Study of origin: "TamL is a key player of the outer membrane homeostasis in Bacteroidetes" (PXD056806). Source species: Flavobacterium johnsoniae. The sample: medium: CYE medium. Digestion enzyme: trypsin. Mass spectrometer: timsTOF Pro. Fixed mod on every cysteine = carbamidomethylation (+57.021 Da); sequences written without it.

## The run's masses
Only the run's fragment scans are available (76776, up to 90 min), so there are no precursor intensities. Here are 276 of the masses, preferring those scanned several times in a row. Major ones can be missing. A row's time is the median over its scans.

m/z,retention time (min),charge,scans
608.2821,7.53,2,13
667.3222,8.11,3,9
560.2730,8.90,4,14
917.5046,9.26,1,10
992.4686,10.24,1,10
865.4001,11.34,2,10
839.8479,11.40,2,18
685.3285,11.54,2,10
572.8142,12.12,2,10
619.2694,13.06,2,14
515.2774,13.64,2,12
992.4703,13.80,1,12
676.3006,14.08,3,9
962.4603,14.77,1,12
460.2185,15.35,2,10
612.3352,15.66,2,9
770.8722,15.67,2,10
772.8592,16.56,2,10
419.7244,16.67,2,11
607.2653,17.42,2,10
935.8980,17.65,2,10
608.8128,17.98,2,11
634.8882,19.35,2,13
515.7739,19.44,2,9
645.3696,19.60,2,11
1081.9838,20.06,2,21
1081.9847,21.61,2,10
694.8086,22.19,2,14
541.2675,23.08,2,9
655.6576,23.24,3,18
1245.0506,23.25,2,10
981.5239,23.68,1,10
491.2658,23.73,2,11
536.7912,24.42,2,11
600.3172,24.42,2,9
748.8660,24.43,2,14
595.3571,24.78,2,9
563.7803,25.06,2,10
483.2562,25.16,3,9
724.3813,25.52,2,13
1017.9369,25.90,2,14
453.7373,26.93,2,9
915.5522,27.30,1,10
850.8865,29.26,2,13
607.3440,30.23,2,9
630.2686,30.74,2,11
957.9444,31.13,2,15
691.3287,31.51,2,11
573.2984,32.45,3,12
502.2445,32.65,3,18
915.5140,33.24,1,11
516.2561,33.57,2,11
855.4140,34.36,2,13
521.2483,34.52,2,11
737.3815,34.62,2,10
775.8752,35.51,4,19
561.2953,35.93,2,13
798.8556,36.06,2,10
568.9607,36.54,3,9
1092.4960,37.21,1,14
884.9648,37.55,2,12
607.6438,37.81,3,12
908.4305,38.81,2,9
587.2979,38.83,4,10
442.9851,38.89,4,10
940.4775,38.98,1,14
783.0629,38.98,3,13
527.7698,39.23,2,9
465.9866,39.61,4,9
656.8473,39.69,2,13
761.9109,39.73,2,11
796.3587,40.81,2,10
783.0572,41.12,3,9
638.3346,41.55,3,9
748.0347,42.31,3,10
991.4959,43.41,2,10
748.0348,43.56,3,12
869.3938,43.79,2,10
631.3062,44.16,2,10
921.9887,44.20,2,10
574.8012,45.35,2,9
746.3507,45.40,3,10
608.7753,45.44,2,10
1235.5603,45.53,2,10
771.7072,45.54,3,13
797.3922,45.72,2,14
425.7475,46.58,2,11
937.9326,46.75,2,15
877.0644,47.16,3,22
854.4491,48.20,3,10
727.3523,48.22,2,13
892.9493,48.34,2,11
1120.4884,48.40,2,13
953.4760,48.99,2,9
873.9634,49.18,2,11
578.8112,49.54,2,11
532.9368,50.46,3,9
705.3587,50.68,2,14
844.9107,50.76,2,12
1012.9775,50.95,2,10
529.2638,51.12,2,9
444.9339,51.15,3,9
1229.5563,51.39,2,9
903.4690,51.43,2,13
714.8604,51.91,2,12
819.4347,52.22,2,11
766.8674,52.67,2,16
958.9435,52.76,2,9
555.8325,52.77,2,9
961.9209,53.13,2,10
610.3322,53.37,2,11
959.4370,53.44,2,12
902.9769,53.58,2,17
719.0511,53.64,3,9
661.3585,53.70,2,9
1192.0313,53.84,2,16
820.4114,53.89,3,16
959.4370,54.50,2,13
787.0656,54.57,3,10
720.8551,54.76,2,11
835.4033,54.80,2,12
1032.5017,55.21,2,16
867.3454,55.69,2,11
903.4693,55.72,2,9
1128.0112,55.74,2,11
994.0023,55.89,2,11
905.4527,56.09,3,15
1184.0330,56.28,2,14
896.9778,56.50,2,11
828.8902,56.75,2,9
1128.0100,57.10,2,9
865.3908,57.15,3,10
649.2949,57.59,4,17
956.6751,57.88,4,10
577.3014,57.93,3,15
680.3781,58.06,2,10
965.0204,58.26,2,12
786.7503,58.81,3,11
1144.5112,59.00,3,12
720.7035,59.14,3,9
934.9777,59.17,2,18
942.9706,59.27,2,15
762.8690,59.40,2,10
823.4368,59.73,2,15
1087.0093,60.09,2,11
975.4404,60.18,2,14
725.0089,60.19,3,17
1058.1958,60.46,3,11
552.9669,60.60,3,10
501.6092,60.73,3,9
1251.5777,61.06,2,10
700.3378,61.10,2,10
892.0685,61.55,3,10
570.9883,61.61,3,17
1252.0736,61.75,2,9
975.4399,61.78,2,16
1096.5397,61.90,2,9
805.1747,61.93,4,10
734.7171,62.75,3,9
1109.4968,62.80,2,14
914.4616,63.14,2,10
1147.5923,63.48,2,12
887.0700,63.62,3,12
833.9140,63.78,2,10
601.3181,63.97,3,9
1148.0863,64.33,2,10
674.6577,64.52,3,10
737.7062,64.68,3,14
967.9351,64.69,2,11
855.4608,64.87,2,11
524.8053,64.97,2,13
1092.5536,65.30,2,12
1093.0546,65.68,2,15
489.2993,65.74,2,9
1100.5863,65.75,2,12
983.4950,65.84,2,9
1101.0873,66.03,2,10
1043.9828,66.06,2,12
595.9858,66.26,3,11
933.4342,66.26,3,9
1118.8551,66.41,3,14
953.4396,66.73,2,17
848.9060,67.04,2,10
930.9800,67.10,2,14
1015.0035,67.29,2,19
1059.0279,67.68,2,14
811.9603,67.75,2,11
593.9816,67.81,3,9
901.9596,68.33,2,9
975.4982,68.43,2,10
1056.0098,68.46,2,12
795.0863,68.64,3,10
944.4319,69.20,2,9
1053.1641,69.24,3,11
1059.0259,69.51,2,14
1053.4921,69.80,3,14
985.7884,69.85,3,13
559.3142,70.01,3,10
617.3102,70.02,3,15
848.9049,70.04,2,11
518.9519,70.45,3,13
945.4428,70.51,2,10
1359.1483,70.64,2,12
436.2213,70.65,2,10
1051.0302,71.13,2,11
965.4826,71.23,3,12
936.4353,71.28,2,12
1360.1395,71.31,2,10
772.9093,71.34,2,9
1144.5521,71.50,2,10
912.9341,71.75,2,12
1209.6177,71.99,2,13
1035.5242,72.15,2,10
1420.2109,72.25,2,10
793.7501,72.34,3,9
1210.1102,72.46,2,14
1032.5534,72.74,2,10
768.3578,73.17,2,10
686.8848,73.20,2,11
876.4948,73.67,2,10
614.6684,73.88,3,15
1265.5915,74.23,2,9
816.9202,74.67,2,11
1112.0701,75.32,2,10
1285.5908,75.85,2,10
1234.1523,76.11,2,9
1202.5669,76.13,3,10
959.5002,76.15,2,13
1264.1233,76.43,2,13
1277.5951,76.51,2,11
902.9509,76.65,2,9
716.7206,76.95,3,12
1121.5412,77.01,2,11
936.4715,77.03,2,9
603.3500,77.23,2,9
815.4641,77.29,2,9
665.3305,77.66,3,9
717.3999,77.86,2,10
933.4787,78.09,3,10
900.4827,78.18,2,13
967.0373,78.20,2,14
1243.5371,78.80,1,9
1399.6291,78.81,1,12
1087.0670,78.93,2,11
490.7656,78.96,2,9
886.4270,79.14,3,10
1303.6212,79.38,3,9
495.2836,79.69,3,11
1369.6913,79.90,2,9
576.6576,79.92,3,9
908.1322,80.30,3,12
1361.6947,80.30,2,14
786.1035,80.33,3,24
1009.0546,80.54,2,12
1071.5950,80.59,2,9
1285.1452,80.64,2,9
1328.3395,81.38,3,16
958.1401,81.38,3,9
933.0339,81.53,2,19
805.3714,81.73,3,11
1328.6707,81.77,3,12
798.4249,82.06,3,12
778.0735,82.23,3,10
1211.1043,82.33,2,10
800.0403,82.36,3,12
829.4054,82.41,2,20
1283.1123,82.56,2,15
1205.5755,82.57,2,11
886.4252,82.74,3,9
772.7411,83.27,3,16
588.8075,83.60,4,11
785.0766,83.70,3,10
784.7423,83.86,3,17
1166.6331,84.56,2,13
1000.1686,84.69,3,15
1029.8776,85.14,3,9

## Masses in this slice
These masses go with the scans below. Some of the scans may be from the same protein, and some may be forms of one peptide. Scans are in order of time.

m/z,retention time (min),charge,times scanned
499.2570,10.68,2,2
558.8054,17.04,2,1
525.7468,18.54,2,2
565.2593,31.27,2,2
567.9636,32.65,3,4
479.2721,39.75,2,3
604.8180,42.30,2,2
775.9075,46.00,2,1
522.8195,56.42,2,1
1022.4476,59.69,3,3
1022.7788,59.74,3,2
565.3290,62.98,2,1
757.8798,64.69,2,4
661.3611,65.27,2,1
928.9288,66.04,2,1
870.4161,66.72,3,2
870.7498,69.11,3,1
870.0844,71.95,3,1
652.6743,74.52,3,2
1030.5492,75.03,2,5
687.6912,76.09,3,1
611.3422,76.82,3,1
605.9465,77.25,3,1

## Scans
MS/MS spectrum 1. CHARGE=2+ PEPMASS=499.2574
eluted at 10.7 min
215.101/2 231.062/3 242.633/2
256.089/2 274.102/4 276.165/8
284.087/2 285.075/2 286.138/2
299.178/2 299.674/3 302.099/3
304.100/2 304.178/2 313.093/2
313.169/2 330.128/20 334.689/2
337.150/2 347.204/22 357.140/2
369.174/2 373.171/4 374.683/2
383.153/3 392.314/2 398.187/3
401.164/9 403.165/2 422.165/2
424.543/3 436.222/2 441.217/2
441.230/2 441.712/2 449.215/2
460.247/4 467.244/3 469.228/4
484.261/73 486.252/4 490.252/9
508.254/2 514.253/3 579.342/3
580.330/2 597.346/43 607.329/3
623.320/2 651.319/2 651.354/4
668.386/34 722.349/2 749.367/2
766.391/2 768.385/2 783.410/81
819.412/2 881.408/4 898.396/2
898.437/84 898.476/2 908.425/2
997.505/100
Proposed peptide: VDDALHATR
Est. probability: 99%
Also possible: none in contention
Protein: Chaperonin GroEL (groEL, A5FIV1)
Matched peaks: {"b_2": 215.101, "internal DD": 231.062, "y_4++": 242.633, "y_2": 276.165, "y_5++": 299.178, "internal DDA": 302.099, "b_3": 330.128, "y_6++": 334.689, "y_3": 347.204, "a_4": 373.171, "b_4-H2O": 383.153, "b_4": 401.164, "y_8-NH3++": 441.217, "y_4-NH3": 467.244, "y_4": 484.261, "a_5": 486.252, "precursor-H2O++": 490.252, "b_5": 514.253, "y_5-H2O": 579.342, "y_5-NH3": 580.330, "y_5": 597.346, "b_6": 651.319, "y_6-NH3": 651.354, "y_6": 668.386, "b_7": 722.349, "y_7-NH3": 766.391, "y_7": 783.410, "y_8-NH3": 881.408, "y_8": 898.437, "precursor": 997.505}

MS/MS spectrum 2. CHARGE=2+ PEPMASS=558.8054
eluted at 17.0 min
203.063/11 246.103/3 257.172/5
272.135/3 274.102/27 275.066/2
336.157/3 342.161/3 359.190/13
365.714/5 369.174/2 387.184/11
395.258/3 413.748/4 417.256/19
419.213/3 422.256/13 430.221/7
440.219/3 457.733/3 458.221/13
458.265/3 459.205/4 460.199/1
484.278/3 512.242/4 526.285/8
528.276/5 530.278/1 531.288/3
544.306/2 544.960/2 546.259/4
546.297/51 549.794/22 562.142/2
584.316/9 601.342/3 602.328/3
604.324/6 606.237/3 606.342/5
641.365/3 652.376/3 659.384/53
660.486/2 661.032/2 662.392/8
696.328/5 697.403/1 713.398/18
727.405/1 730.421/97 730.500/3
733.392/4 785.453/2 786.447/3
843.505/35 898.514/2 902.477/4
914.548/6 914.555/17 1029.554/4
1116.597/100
Proposed peptide: SDALALENRK
Est. probability: 99%
Also possible: none in contention
Protein: Outer membrane protein TolC (SAMN05444388_102476, A0A1M5JCZ8)
Matched peaks: {"b_2": 203.063, "b_3": 274.102, "a_4": 359.190, "y_6++": 365.714, "b_4-H2O": 369.174, "b_4": 387.184, "y_7-NH3++": 413.748, "y_3": 417.256, "y_7++": 422.256, "b_5-H2O": 440.219, "b_5": 458.221, "y_4": 546.297, "precursor-H2O++": 549.794, "y_5-H2O": 641.365, "y_5": 659.384, "y_6-NH3": 713.398, "y_6": 730.421, "y_7": 843.505, "y_8": 914.548, "y_9": 1029.554, "precursor": 1116.597}

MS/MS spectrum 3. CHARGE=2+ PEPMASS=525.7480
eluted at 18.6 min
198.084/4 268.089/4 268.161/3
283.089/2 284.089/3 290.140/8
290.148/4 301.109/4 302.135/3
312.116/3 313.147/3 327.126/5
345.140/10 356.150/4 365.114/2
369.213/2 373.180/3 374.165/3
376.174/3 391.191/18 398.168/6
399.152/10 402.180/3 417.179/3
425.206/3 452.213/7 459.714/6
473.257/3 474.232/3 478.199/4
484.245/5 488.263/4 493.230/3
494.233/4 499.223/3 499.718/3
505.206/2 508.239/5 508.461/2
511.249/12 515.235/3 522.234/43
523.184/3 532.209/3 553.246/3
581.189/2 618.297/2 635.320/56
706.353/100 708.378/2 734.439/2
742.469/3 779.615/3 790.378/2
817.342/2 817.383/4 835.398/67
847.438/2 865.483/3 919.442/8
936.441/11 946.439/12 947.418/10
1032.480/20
Proposed peptide: NTEAIMTDR
Est. probability: 99%
Also possible: none in contention
Protein: Outer membrane protein TolC (SAMN05444388_102476, A0A1M5JCZ8)
Matched peaks: {"b_2-H2O": 198.084, "y_2": 290.148, "internal TEA": 302.135, "b_3-H2O": 327.126, "b_3": 345.140, "y_3-H2O": 373.180, "y_3-NH3": 374.165, "y_3": 391.191, "b_4-H2O": 398.168, "b_4-NH3": 399.152, "y_8-H2O++": 459.714, "y_4-NH3": 505.206, "b_5-H2O": 511.249, "y_4": 522.234, "y_5-NH3": 618.297, "y_5": 635.320, "y_6": 706.353, "y_7-H2O": 817.383, "y_7": 835.398, "y_8": 936.441}

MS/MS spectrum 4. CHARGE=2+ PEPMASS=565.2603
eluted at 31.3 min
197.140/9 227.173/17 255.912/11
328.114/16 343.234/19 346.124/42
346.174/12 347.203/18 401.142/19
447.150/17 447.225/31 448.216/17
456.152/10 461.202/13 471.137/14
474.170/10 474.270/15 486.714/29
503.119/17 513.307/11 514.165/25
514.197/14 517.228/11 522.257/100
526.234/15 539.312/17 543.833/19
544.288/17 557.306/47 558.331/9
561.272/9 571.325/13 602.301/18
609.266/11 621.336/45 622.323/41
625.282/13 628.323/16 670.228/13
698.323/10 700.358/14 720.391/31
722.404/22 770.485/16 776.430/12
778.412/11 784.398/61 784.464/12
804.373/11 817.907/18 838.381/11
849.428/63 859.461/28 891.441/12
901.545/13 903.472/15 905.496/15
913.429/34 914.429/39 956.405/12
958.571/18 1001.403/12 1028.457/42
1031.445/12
Proposed peptide: TDEYVDM[Oxidation]LK
Est. probability: 99%
Also possible: none in contention
Protein: Chaperonin GroEL (groEL, A5FIV1)
Matched peaks: {"b_3-H2O": 328.114, "y_3-CH4SO": 343.234, "b_3": 346.124, "y_7-H2O++": 448.216, "y_4": 522.257, "y_6-CH4SO": 720.391, "y_6": 784.398, "y_7-CH4SO": 849.428, "y_7": 913.429, "y_7 isotope": 914.429, "y_8": 1028.457}

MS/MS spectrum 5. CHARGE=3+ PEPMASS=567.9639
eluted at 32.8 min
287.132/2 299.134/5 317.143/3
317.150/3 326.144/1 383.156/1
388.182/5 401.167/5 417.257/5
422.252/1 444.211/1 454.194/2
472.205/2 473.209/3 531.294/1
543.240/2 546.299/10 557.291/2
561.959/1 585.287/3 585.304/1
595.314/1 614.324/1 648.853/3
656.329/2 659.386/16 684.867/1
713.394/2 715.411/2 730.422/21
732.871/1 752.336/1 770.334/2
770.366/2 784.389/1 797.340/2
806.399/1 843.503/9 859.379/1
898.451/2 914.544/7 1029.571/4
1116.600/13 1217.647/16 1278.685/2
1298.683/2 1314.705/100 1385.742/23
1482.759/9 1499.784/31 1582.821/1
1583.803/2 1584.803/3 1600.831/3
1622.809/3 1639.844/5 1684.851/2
Relative to scan 2, this peptide measures about 585.27 Da heavier. The peaks in common include that scan's y_3, y_4, y_5, y_6, y_7, y_7++, y_8 and y_9. Moved by the same mass: that scan's b_3 to 859.379 (b_9 here).
Proposed peptide: TTNAPTSDALALENRK
Est. probability: 99%
Also possible: none in contention
Protein: Outer membrane protein TolC (SAMN05444388_102476, A0A1M5JCZ8)
Matched peaks: {"b_3-H2O": 299.134, "b_3": 317.143, "b_4": 388.182, "internal PTSD": 401.167, "y_3": 417.257, "y_7++": 422.252, "internal PTSDA": 472.205, "y_4": 546.299, "precursor-H2O+++": 561.959, "internal PTSDAL": 585.287, "y_12-H2O++": 648.853, "y_5": 659.386, "y_13-NH3++": 684.867, "y_6-NH3": 713.394, "y_6": 730.422, "b_8-H2O": 770.334, "y_7": 843.503, "b_9": 859.379, "y_8": 914.544, "y_9": 1029.571, "y_10": 1116.600, "y_11": 1217.647, "y_12": 1314.705, "y_13": 1385.742, "y_14-NH3": 1482.759, "y_14": 1499.784, "y_15-H2O": 1582.821, "y_15-NH3": 1583.803, "y_15-NH3 isotope": 1584.803, "y_15": 1600.831}

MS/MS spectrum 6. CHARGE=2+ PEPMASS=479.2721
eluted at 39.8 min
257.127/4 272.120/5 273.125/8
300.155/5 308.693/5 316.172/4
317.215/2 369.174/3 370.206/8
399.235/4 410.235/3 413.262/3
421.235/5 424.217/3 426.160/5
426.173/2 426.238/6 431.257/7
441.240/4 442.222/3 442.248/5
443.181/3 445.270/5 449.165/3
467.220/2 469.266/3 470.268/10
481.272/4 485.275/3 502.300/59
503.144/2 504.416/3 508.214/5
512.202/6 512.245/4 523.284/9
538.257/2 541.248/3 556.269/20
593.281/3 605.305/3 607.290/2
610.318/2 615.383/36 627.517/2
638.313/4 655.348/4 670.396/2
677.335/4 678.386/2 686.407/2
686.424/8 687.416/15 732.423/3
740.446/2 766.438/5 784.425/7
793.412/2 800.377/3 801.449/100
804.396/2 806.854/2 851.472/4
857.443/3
Proposed peptide: GVDALANAVK
Est. probability: 99%
Also possible: none in contention
Protein: Chaperonin GroEL (groEL, A5FIV1)
Matched peaks: {"internal ANA": 257.127, "b_3": 272.120, "internal DAL": 300.155, "y_3": 317.215, "internal ALAN": 370.206, "y_4": 431.257, "y_9-NH3++": 442.248, "precursor-H2O++": 470.268, "y_5-NH3": 485.275, "y_5": 502.300, "y_6": 615.383, "y_7": 686.424, "y_8-NH3": 784.425, "b_9-H2O": 793.412, "y_8": 801.449}

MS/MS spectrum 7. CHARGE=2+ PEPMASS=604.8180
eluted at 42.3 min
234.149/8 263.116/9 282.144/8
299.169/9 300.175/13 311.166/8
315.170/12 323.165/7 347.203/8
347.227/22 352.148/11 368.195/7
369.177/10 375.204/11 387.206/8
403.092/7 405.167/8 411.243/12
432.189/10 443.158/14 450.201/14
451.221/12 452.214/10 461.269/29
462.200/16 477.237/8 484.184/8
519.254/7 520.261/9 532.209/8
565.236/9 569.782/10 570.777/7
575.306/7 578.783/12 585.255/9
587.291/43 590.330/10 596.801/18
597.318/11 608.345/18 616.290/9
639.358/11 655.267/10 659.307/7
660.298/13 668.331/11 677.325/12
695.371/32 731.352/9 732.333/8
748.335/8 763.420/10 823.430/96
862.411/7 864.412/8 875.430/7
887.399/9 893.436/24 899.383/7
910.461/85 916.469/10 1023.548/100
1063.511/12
Proposed peptide: GQLSQSFNLSK
Est. probability: 99%
Also possible: none in contention
Protein: Outer membrane protein TolC (SAMN05444388_102476, A0A1M5JCZ8)
Matched peaks: {"y_2": 234.149, "b_3-NH3": 282.144, "b_3": 299.169, "y_3": 347.227, "b_4-H2O": 368.195, "b_4-NH3": 369.177, "internal FNL": 375.204, "internal SQSF": 450.201, "y_4": 461.269, "y_5-H2O": 590.330, "y_5": 608.345, "y_6": 695.371, "y_7": 823.430, "b_8": 862.411, "y_8-NH3": 893.436, "y_8": 910.461, "y_9": 1023.548}

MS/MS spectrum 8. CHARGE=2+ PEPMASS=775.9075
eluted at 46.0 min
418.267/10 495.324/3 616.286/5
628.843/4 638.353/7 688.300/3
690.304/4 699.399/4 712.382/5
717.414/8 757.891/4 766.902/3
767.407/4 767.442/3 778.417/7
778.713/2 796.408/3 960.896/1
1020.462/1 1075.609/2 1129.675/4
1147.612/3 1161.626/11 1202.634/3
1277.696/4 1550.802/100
Proposed peptide: EFISNDKGELTGLK
Est. probability: 90%
Also possible: none in contention
Protein: Glutamate synthase (NADH) small subunit (SAMN05444388_106101, A0A1M5PXA3)
Matched peaks: {"y_4": 418.267, "y_12-H2O++": 628.843, "b_6-H2O": 688.300, "y_7-H2O": 699.399, "y_7": 717.414, "precursor-H2O++": 766.902, "precursor-NH3++": 767.407, "b_9": 1020.462, "y_11": 1161.626, "precursor": 1550.802}

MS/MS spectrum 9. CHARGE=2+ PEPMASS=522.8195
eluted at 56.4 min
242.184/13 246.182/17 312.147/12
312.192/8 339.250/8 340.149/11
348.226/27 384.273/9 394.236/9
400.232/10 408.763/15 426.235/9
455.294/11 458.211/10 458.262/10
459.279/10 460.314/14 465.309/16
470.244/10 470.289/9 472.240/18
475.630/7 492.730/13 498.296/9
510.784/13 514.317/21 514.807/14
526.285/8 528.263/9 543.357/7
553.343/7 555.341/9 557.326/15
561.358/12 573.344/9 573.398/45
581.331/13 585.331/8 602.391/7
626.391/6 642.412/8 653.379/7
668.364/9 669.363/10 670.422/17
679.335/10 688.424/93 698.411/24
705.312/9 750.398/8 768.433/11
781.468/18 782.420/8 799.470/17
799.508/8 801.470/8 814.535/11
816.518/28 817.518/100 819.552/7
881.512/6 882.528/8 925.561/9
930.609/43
Proposed peptide: DLKDIITVK
Est. probability: 99%
Also possible: none in contention
Protein: Outer membrane protein TolC (SAMN05444388_102476, A0A1M5JCZ8)
Matched peaks: {"y_2": 246.182, "b_7++": 400.232, "y_7++": 408.763, "y_4": 460.314, "y_8++": 465.309, "b_4": 472.240, "a_5": 557.326, "y_5": 573.398, "b_5": 585.331, "y_6-H2O": 670.422, "y_6": 688.424, "b_6": 698.411, "y_7": 816.518}

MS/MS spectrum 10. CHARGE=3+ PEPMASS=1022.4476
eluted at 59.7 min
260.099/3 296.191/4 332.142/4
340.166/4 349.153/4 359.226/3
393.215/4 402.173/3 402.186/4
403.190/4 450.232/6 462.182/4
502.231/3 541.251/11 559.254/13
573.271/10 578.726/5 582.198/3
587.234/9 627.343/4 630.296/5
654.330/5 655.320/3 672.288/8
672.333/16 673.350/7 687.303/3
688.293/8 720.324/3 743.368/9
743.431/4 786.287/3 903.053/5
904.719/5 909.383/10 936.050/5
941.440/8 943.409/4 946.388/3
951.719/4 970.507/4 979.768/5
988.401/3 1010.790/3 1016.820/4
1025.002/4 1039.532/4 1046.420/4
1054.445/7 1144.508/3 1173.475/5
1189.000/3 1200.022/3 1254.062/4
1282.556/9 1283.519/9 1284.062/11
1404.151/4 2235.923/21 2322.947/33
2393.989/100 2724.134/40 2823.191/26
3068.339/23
Proposed peptide: EIVCGIASEENDDFITVQGSDNCHNNK
Est. probability: 90%
Also possible: none in contention
Protein: Fructose-1,6-bisphosphatase class 1 (fbp, A5FMJ5)
Matched peaks: {"b_4": 502.231, "b_5-H2O": 541.251, "b_5": 559.254, "y_10-NH3++": 578.726, "y_10++": 587.234, "b_6-H2O": 654.330, "y_5": 672.288, "b_6": 672.333, "y_12++": 687.303, "b_7": 743.368, "b_9-H2O": 941.440, "y_8": 988.401, "y_10": 1173.475, "y_21-NH3++": 1189.000, "y_22++": 1254.062, "y_23++": 1282.556, "y_19": 2235.923, "y_20": 2322.947, "y_21": 2393.989, "y_24": 2724.134, "y_25": 2823.191}

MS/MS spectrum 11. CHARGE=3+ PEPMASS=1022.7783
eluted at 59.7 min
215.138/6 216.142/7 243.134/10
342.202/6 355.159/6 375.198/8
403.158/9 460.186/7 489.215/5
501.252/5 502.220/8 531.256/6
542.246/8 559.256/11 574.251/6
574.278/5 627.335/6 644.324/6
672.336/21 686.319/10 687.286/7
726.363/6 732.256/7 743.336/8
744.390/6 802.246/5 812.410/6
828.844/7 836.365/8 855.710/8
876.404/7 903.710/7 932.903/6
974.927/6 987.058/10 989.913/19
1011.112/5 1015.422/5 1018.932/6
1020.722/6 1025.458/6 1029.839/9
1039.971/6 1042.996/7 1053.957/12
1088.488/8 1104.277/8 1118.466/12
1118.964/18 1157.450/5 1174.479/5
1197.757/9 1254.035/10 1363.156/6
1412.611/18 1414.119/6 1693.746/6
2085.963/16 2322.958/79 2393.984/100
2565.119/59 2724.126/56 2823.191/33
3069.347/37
Proposed peptide: EIVCGIASEENDDFITVQGSDNCHNNK isolated at M+1
Est. probability: 75%
Also possible: something unlisted [25%]
Protein: Fructose-1,6-bisphosphatase class 1 (fbp, A5FMJ5), if the peptide is right
Matched peaks: {"a_2": 215.138, "b_2": 243.134, "b_3": 342.202, "y_3": 375.198, "a_5": 531.256, "b_5": 559.256, "b_6": 672.336, "y_12++": 687.286, "b_8-H2O": 812.410, "y_18++": 1053.957, "b_10": 1088.488, "y_19++": 1118.466, "y_19++ isotope": 1118.964, "y_22++": 1254.035, "y_20": 2322.958, "y_21": 2393.984, "y_24": 2724.126, "y_25": 2823.191}

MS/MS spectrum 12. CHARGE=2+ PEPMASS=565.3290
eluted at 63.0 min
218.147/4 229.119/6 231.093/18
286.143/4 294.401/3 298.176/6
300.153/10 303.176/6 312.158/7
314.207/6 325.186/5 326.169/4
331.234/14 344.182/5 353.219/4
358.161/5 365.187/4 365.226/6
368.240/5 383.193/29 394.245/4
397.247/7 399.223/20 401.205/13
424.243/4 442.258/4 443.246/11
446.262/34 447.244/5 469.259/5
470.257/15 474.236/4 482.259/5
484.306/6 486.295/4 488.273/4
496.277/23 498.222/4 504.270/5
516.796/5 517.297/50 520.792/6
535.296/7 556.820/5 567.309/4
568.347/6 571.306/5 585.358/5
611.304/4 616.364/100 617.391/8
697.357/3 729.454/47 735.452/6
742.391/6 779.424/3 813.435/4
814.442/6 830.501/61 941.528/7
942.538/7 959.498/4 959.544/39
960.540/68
Proposed peptide: AVETIVADLAK
Est. probability: 99%
Also possible: none in contention
Protein: Chaperonin GroEL (groEL, A5FIV1)
Matched peaks: {"y_2": 218.147, "internal VE": 229.119, "b_3": 300.153, "y_3-NH3": 314.207, "internal ETI-H2O": 326.169, "y_3": 331.234, "internal ETI": 344.182, "y_7++": 365.226, "b_4-H2O": 383.193, "internal IVAD": 399.223, "b_4": 401.205, "y_4": 446.262, "b_5-H2O": 496.277, "y_5": 517.297, "precursor-NH3++": 556.820, "y_6": 616.364, "y_7": 729.454, "y_8": 830.501, "y_9-H2O": 941.528, "y_9-H2O isotope": 942.538, "y_9": 959.544}

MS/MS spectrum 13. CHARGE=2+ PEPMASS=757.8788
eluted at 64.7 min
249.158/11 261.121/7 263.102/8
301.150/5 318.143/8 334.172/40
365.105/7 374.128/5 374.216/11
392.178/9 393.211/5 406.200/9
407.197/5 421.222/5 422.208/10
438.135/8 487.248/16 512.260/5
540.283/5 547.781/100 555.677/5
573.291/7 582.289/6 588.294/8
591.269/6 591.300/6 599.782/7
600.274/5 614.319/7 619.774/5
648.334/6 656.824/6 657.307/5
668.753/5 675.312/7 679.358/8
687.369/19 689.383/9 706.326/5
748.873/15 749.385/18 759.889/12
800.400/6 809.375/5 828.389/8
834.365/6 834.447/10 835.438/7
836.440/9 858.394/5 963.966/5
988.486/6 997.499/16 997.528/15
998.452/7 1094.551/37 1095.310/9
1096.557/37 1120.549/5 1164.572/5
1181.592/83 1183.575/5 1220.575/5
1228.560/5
Proposed peptide: GYLSPYFVTNPEK
Est. probability: 99%
Also possible: none in contention
Protein: Chaperonin GroEL (groEL, A5FIV1)
Matched peaks: {"internal PY": 261.121, "b_3": 334.172, "y_4": 487.248, "y_9++": 547.781, "y_10-H2O++": 582.289, "y_5": 588.294, "y_10++": 591.300, "y_6": 687.369, "precursor-H2O++": 748.873, "a_7": 800.400, "b_7": 828.389, "y_7": 834.447, "y_8": 997.499, "y_9": 1094.551, "y_10-NH3": 1164.572, "y_10": 1181.592}

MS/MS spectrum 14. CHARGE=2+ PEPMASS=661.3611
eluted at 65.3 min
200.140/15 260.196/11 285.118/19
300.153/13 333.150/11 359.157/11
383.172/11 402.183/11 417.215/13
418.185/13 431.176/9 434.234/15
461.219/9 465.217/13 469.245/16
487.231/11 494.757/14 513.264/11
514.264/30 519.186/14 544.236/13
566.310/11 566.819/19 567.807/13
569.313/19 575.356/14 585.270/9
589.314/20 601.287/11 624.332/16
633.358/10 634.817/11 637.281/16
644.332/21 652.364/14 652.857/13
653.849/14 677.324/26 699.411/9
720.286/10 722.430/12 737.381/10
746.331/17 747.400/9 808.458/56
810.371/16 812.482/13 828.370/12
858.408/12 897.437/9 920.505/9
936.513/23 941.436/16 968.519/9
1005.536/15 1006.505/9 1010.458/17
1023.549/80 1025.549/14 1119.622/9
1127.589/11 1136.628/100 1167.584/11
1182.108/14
Against scan 7, the neutral mass is about 113.09 Da heavier. Shifted by that mass: that scan's y_6 to 808.458 (y_7 here), y_7 to 936.513 (y_8 here), y_8 to 1023.549 (y_9 here), y_9 to 1136.628 (y_10 here).
Proposed peptide: GQLSQSFNLSKI
Est. probability: 99%
Also possible: none in contention
Protein: Outer membrane protein TolC (SAMN05444388_102476, A0A1M5JCZ8)
Matched peaks: {"y_2": 260.196, "b_5": 514.264, "b_6": 601.287, "y_11-NH3++": 624.332, "precursor-H2O++": 652.364, "precursor-NH3++": 652.857, "y_7": 808.458, "y_8": 936.513, "y_9-H2O": 1005.536, "y_9-NH3": 1006.505, "y_9": 1023.549, "y_10-NH3": 1119.622, "y_10": 1136.628}

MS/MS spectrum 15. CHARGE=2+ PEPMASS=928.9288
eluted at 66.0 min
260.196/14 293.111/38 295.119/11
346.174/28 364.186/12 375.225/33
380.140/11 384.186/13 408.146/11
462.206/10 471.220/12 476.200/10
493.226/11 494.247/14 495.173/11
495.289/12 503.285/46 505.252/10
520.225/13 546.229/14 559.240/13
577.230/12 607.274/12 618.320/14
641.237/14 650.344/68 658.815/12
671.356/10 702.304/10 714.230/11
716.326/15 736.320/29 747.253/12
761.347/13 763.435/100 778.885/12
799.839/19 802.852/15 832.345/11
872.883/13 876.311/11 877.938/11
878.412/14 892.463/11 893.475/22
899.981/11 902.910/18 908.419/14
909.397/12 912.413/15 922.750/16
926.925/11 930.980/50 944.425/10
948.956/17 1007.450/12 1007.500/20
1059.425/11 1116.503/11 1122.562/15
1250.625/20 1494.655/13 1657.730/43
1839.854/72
Proposed peptide: LSYEDQNDELFQDIK
Est. probability: 99%
Also possible: none in contention
Protein: Type IX secretion system membrane protein, PorP/SprF family (SAMN05444388_101268, A0A1M5G651)
Matched peaks: {"y_2": 260.196, "b_3-H2O": 346.174, "b_3": 364.186, "y_3": 375.225, "b_4": 493.226, "internal SYED": 495.173, "y_4": 503.285, "y_5": 650.344, "b_6": 736.320, "y_6": 763.435, "b_7-H2O": 832.345, "y_7": 892.463, "y_8": 1007.500}

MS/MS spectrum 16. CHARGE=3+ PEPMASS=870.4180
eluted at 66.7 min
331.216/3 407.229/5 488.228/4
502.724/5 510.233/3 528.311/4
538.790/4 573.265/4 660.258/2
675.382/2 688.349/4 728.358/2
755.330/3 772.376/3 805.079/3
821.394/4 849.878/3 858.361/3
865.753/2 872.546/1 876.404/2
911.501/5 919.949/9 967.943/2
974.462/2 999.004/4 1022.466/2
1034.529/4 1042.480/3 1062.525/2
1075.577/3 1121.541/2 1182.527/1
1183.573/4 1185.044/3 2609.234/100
Proposed peptide: FPENGNIYSVNEGNYVHFPQGVK
Est. probability: 90%
Also possible: none in contention
Protein: Fructose-1,6-bisphosphatase class 1 (fbp, A5FMJ5)
Matched peaks: {"y_5": 528.311, "y_6": 675.382, "b_7-NH3": 755.330, "b_7": 772.376, "y_22+++": 821.394, "y_8": 911.501, "b_17++": 967.943, "b_9": 1022.466, "b_10": 1121.541, "b_21++": 1182.527, "precursor": 2609.234}

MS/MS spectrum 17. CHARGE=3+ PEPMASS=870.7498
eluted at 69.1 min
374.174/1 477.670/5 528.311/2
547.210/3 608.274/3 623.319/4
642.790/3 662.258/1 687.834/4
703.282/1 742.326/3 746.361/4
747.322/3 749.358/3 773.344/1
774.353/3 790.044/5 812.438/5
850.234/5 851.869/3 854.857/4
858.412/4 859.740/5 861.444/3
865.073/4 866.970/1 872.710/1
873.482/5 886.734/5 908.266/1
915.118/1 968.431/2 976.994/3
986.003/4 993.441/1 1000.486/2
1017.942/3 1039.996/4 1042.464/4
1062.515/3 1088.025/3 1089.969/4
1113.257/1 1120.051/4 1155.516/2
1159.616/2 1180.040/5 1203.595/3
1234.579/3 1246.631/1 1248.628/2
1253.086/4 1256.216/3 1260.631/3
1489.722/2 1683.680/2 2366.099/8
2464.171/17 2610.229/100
Proposed peptide: FPEN[Deamidated]GNIYSVNEGNYVHFPQGVK
Est. probability: 70%
Also possible: FPENGN[Deamidated]IYSVNEGNYVHFPQGVK [10%]; something unlisted [20%]
Protein: Fructose-1,6-bisphosphatase class 1 (fbp, A5FMJ5)
Matched peaks for the leading candidate: {"b_3": 374.174, "y_5": 528.311, "y_11++": 623.319, "y_12++": 687.834, "y_20+++": 746.361, "b_7": 773.344, "y_7": 812.438, "precursor-NH3+++": 865.073, "b_17++": 968.431, "y_21": 2366.099, "precursor": 2610.229}

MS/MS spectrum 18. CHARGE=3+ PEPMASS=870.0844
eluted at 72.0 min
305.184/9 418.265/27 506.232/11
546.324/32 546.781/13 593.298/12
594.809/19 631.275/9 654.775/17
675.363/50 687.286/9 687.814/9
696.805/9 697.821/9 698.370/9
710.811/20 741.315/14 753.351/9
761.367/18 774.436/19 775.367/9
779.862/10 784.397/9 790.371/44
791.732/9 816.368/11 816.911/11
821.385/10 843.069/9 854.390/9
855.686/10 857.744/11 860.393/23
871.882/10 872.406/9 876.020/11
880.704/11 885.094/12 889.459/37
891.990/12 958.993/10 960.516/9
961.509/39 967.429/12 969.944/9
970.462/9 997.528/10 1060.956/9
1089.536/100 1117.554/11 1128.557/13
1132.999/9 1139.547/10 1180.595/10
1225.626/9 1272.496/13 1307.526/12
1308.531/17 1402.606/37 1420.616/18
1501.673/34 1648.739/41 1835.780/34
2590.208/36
Proposed peptide: DKFDNGLADTN[Deamidated]DLVEADVEQLSAK
Est. probability: 90%
Also possible: none in contention
Protein: Outer membrane protein TolC (SAMN05444388_102476, A0A1M5JCZ8)
Matched peaks: {"y_3": 305.184, "y_4": 418.265, "b_4": 506.232, "y_5": 546.324, "y_11++": 594.809, "y_6": 675.363, "b_13++": 710.811, "y_7": 774.436, "b_7": 790.371, "b_15-NH3++": 816.368, "y_15++": 816.911, "b_16++": 860.393, "y_8": 889.459, "y_9": 960.516, "b_18++": 967.429, "y_10": 1089.536, "b_12": 1307.526, "b_12 isotope": 1308.531, "b_13-H2O": 1402.606, "b_13": 1420.616, "b_14-H2O": 1501.673, "b_15": 1648.739}

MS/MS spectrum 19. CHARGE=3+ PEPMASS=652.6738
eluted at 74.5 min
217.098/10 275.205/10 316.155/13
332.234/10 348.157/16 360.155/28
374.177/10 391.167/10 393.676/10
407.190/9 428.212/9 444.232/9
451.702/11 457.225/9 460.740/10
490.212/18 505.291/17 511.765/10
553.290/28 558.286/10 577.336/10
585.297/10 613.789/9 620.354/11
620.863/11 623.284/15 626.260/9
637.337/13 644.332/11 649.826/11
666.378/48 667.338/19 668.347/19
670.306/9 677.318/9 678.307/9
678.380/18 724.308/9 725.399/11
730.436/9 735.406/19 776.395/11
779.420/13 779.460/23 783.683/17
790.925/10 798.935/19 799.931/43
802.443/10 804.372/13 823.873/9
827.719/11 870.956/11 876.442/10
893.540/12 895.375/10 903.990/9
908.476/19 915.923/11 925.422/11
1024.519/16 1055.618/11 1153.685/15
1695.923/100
Proposed peptide: MEVELDSPYILLYDKK
Est. probability: 99%
Also possible: none in contention
Protein: Chaperonin GroEL (groEL, A5FIV1)
Matched peaks: {"y_2": 275.205, "b_3": 360.155, "internal YDK": 407.190, "internal VELD": 457.225, "y_4": 553.290, "y_10++": 620.354, "y_5": 666.378, "y_12-H2O++": 725.399, "y_6": 779.460, "y_13++": 798.935, "y_15-H2O++": 903.990, "y_8": 1055.618, "y_14": 1695.923}

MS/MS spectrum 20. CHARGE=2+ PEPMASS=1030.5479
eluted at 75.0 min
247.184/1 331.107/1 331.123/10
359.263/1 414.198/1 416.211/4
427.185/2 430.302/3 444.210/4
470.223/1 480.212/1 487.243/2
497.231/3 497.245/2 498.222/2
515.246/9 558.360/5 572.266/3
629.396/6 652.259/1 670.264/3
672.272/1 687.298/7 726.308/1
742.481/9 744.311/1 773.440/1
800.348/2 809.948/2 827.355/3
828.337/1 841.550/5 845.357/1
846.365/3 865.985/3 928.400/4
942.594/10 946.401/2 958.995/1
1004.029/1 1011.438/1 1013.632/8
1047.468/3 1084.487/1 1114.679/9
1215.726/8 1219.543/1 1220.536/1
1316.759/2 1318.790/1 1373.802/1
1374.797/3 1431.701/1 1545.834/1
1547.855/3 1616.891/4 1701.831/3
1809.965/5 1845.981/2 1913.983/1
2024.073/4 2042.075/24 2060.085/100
Proposed peptide: TNDLAGDGTTTATVLAQAIVK
Est. probability: 99%
Also possible: none in contention
Protein: Chaperonin GroEL (groEL, A5FIV1)
Matched peaks: {"b_3": 331.123, "y_3": 359.263, "internal NDLA": 414.198, "a_4": 416.211, "b_4-NH3": 427.185, "y_4": 430.302, "b_4": 444.210, "b_5-H2O": 497.231, "b_5-NH3": 498.222, "b_5": 515.246, "y_5": 558.360, "b_6": 572.266, "y_6": 629.396, "b_7-NH3": 670.264, "b_7": 687.298, "b_8-H2O": 726.308, "y_7": 742.481, "b_8": 744.311, "y_16++": 773.440, "b_9-H2O": 827.355, "b_9-NH3": 828.337, "y_8": 841.550, "b_9": 845.357, "b_10-H2O": 928.400, "y_9": 942.594, "b_10": 946.401, "y_10": 1013.632, "b_11": 1047.468, "y_11": 1114.679, "y_12": 1215.726, "b_13": 1219.543, "b_13 isotope": 1220.536, "y_13": 1316.759, "y_14": 1373.802, "b_15": 1431.701, "y_16": 1545.834, "y_17": 1616.891, "b_18": 1701.831, "b_20": 1913.983, "precursor": 2060.085}

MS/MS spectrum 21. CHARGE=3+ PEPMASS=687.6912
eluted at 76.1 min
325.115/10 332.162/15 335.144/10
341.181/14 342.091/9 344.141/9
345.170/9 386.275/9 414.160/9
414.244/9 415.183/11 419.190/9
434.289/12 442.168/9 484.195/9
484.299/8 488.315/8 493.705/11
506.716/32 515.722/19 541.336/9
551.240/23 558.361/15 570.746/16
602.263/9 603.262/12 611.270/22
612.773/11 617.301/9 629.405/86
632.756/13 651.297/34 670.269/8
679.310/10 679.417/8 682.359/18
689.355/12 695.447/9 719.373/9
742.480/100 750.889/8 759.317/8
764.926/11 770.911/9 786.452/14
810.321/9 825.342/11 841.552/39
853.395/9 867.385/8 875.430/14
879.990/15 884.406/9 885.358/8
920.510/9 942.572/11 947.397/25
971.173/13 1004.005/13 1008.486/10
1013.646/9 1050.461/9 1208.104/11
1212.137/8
Compared with scan 20, the neutral mass is about 0.97 Da heavier. Shared peaks include scan 20's y_5, y_6, y_7, y_8 and y_10.
Proposed peptide: TN[Deamidated]DLAGDGTTTATVLAQAIVK
Est. probability: 80%
Also possible: something unlisted [20%]
Protein: Chaperonin GroEL (groEL, A5FIV1), if the peptide is right
Matched peaks: {"internal N[Deamidated]DLA": 415.183, "y_5-NH3": 541.336, "y_5": 558.361, "y_6": 629.405, "b_7-H2O": 670.269, "y_7": 742.480, "y_16-NH3++": 764.926, "y_8": 841.552, "b_10": 947.397, "y_10": 1013.646}

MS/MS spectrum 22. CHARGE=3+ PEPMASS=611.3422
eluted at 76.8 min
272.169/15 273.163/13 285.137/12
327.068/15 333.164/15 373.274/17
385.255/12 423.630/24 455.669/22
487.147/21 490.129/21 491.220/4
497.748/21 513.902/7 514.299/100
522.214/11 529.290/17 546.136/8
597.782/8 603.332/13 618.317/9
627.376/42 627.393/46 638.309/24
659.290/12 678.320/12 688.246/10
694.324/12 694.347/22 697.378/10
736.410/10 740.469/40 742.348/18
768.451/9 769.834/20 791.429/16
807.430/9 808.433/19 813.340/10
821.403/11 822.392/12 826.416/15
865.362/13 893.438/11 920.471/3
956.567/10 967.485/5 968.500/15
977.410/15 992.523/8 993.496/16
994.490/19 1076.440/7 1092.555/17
Proposed peptide: TADKLTTFDVLIEIPR
Est. probability: 90%
Also possible: none in contention
Protein: Inorganic pyrophosphatase (ppa, A0A1M5GLT1)
Matched peaks: {"y_2": 272.169, "y_3": 385.255, "y_4": 514.299, "b_5": 529.290, "b_11++": 603.332, "y_5": 627.376, "y_6": 740.469, "b_9": 993.496, "b_10": 1092.555}

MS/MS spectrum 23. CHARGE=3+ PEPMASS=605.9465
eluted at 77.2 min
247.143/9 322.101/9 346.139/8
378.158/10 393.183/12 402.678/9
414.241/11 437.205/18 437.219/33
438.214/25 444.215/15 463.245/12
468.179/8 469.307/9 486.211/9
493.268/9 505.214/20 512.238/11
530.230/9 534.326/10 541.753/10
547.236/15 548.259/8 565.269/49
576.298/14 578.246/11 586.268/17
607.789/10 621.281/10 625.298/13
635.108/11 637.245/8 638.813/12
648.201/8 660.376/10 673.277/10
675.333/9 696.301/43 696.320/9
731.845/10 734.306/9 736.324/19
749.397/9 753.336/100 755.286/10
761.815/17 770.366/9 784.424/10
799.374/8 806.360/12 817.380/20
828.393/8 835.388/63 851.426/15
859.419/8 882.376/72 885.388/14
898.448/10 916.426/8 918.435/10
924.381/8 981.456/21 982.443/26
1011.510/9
Proposed peptide: GTDTFVDVVEGMQFDR
Est. probability: 99%
Also possible: none in contention
Protein: Chaperonin GroEL (groEL, A5FIV1)
Matched peaks: {"y_3": 437.219, "y_4-NH3": 548.259, "y_4": 565.269, "b_6": 621.281, "y_11-H2O++": 638.813, "y_5": 696.320, "b_7": 736.324, "y_6": 753.336, "b_8-H2O": 817.380, "b_8": 835.388, "y_7": 882.376, "b_9-H2O": 916.426, "y_8": 981.456}

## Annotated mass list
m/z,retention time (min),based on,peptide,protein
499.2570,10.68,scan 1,VDDALHATR,groEL
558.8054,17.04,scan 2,SDALALENRK,Outer membrane protein TolC (A0A1M5JCZ8)
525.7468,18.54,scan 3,NTEAIMTDR,Outer membrane protein TolC (A0A1M5JCZ8)
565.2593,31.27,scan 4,TDEYVDM[Oxidation]LK,groEL
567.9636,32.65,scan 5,TTNAPTSDALALENRK,Outer membrane protein TolC (A0A1M5JCZ8)
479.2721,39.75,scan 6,GVDALANAVK,groEL
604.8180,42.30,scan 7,GQLSQSFNLSK,Outer membrane protein TolC (A0A1M5JCZ8)
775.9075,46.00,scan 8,EFISNDKGELTGLK,Glutamate synthase (NADH) small subunit (A0A1M5PXA3)
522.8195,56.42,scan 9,DLKDIITVK,Outer membrane protein TolC (A0A1M5JCZ8)
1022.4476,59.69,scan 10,EIVCGIASEENDDFITVQGSDNCHNNK,fbp
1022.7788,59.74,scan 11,EIVCGIASEENDDFITVQGSDNCHNNK isolated at M+1 (uncertain),"fbp, if the peptide is right"
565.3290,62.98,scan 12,AVETIVADLAK,groEL
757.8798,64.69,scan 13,GYLSPYFVTNPEK,groEL
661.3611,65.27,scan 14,GQLSQSFNLSKI,Outer membrane protein TolC (A0A1M5JCZ8)
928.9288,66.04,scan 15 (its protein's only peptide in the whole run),LSYEDQNDELFQDIK,"Type IX secretion system membrane protein, PorP/SprF family (A0A1M5G651) (rests on one peptide)"
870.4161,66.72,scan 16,FPENGNIYSVNEGNYVHFPQGVK,fbp
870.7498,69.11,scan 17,FPEN[Deamidated]GNIYSVNEGNYVHFPQGVK (site uncertain),fbp
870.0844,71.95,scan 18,DKFDNGLADTN[Deamidated]DLVEADVEQLSAK,Outer membrane protein TolC (A0A1M5JCZ8)
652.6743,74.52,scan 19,MEVELDSPYILLYDKK,groEL
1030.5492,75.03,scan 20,TNDLAGDGTTTATVLAQAIVK,groEL
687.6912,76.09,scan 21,TN[Deamidated]DLAGDGTTTATVLAQAIVK (uncertain),"groEL, if the peptide is right"
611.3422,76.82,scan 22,TADKLTTFDVLIEIPR,ppa
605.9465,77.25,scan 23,GTDTFVDVVEGMQFDR,groEL

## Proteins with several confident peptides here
- Scans 1, 4, 6, 12, 13, 19, 20 and 23: 8 peptides of Chaperonin GroEL (groEL, A5FIV1). These scans cover residues 18-27, 80-100, 122-132, 182-226, 396-404 and 482-490 of its 543 residues. Scan 21 may belong here too.
- Scans 2, 3, 5, 7, 9, 14 and 18: 7 peptides of Outer membrane protein TolC (SAMN05444388_102476, A0A1M5JCZ8). These scans cover residues 242-257, 294-302, 337-345, 383-406 and 428-439 of its 439 residues.
- Scans 10, 16 and 17: 2 peptides of Fructose-1,6-bisphosphatase class 1 (fbp, A5FMJ5). These scans cover residues 85-111 and 203-225 of its 334 residues. Scan 11 may belong here too.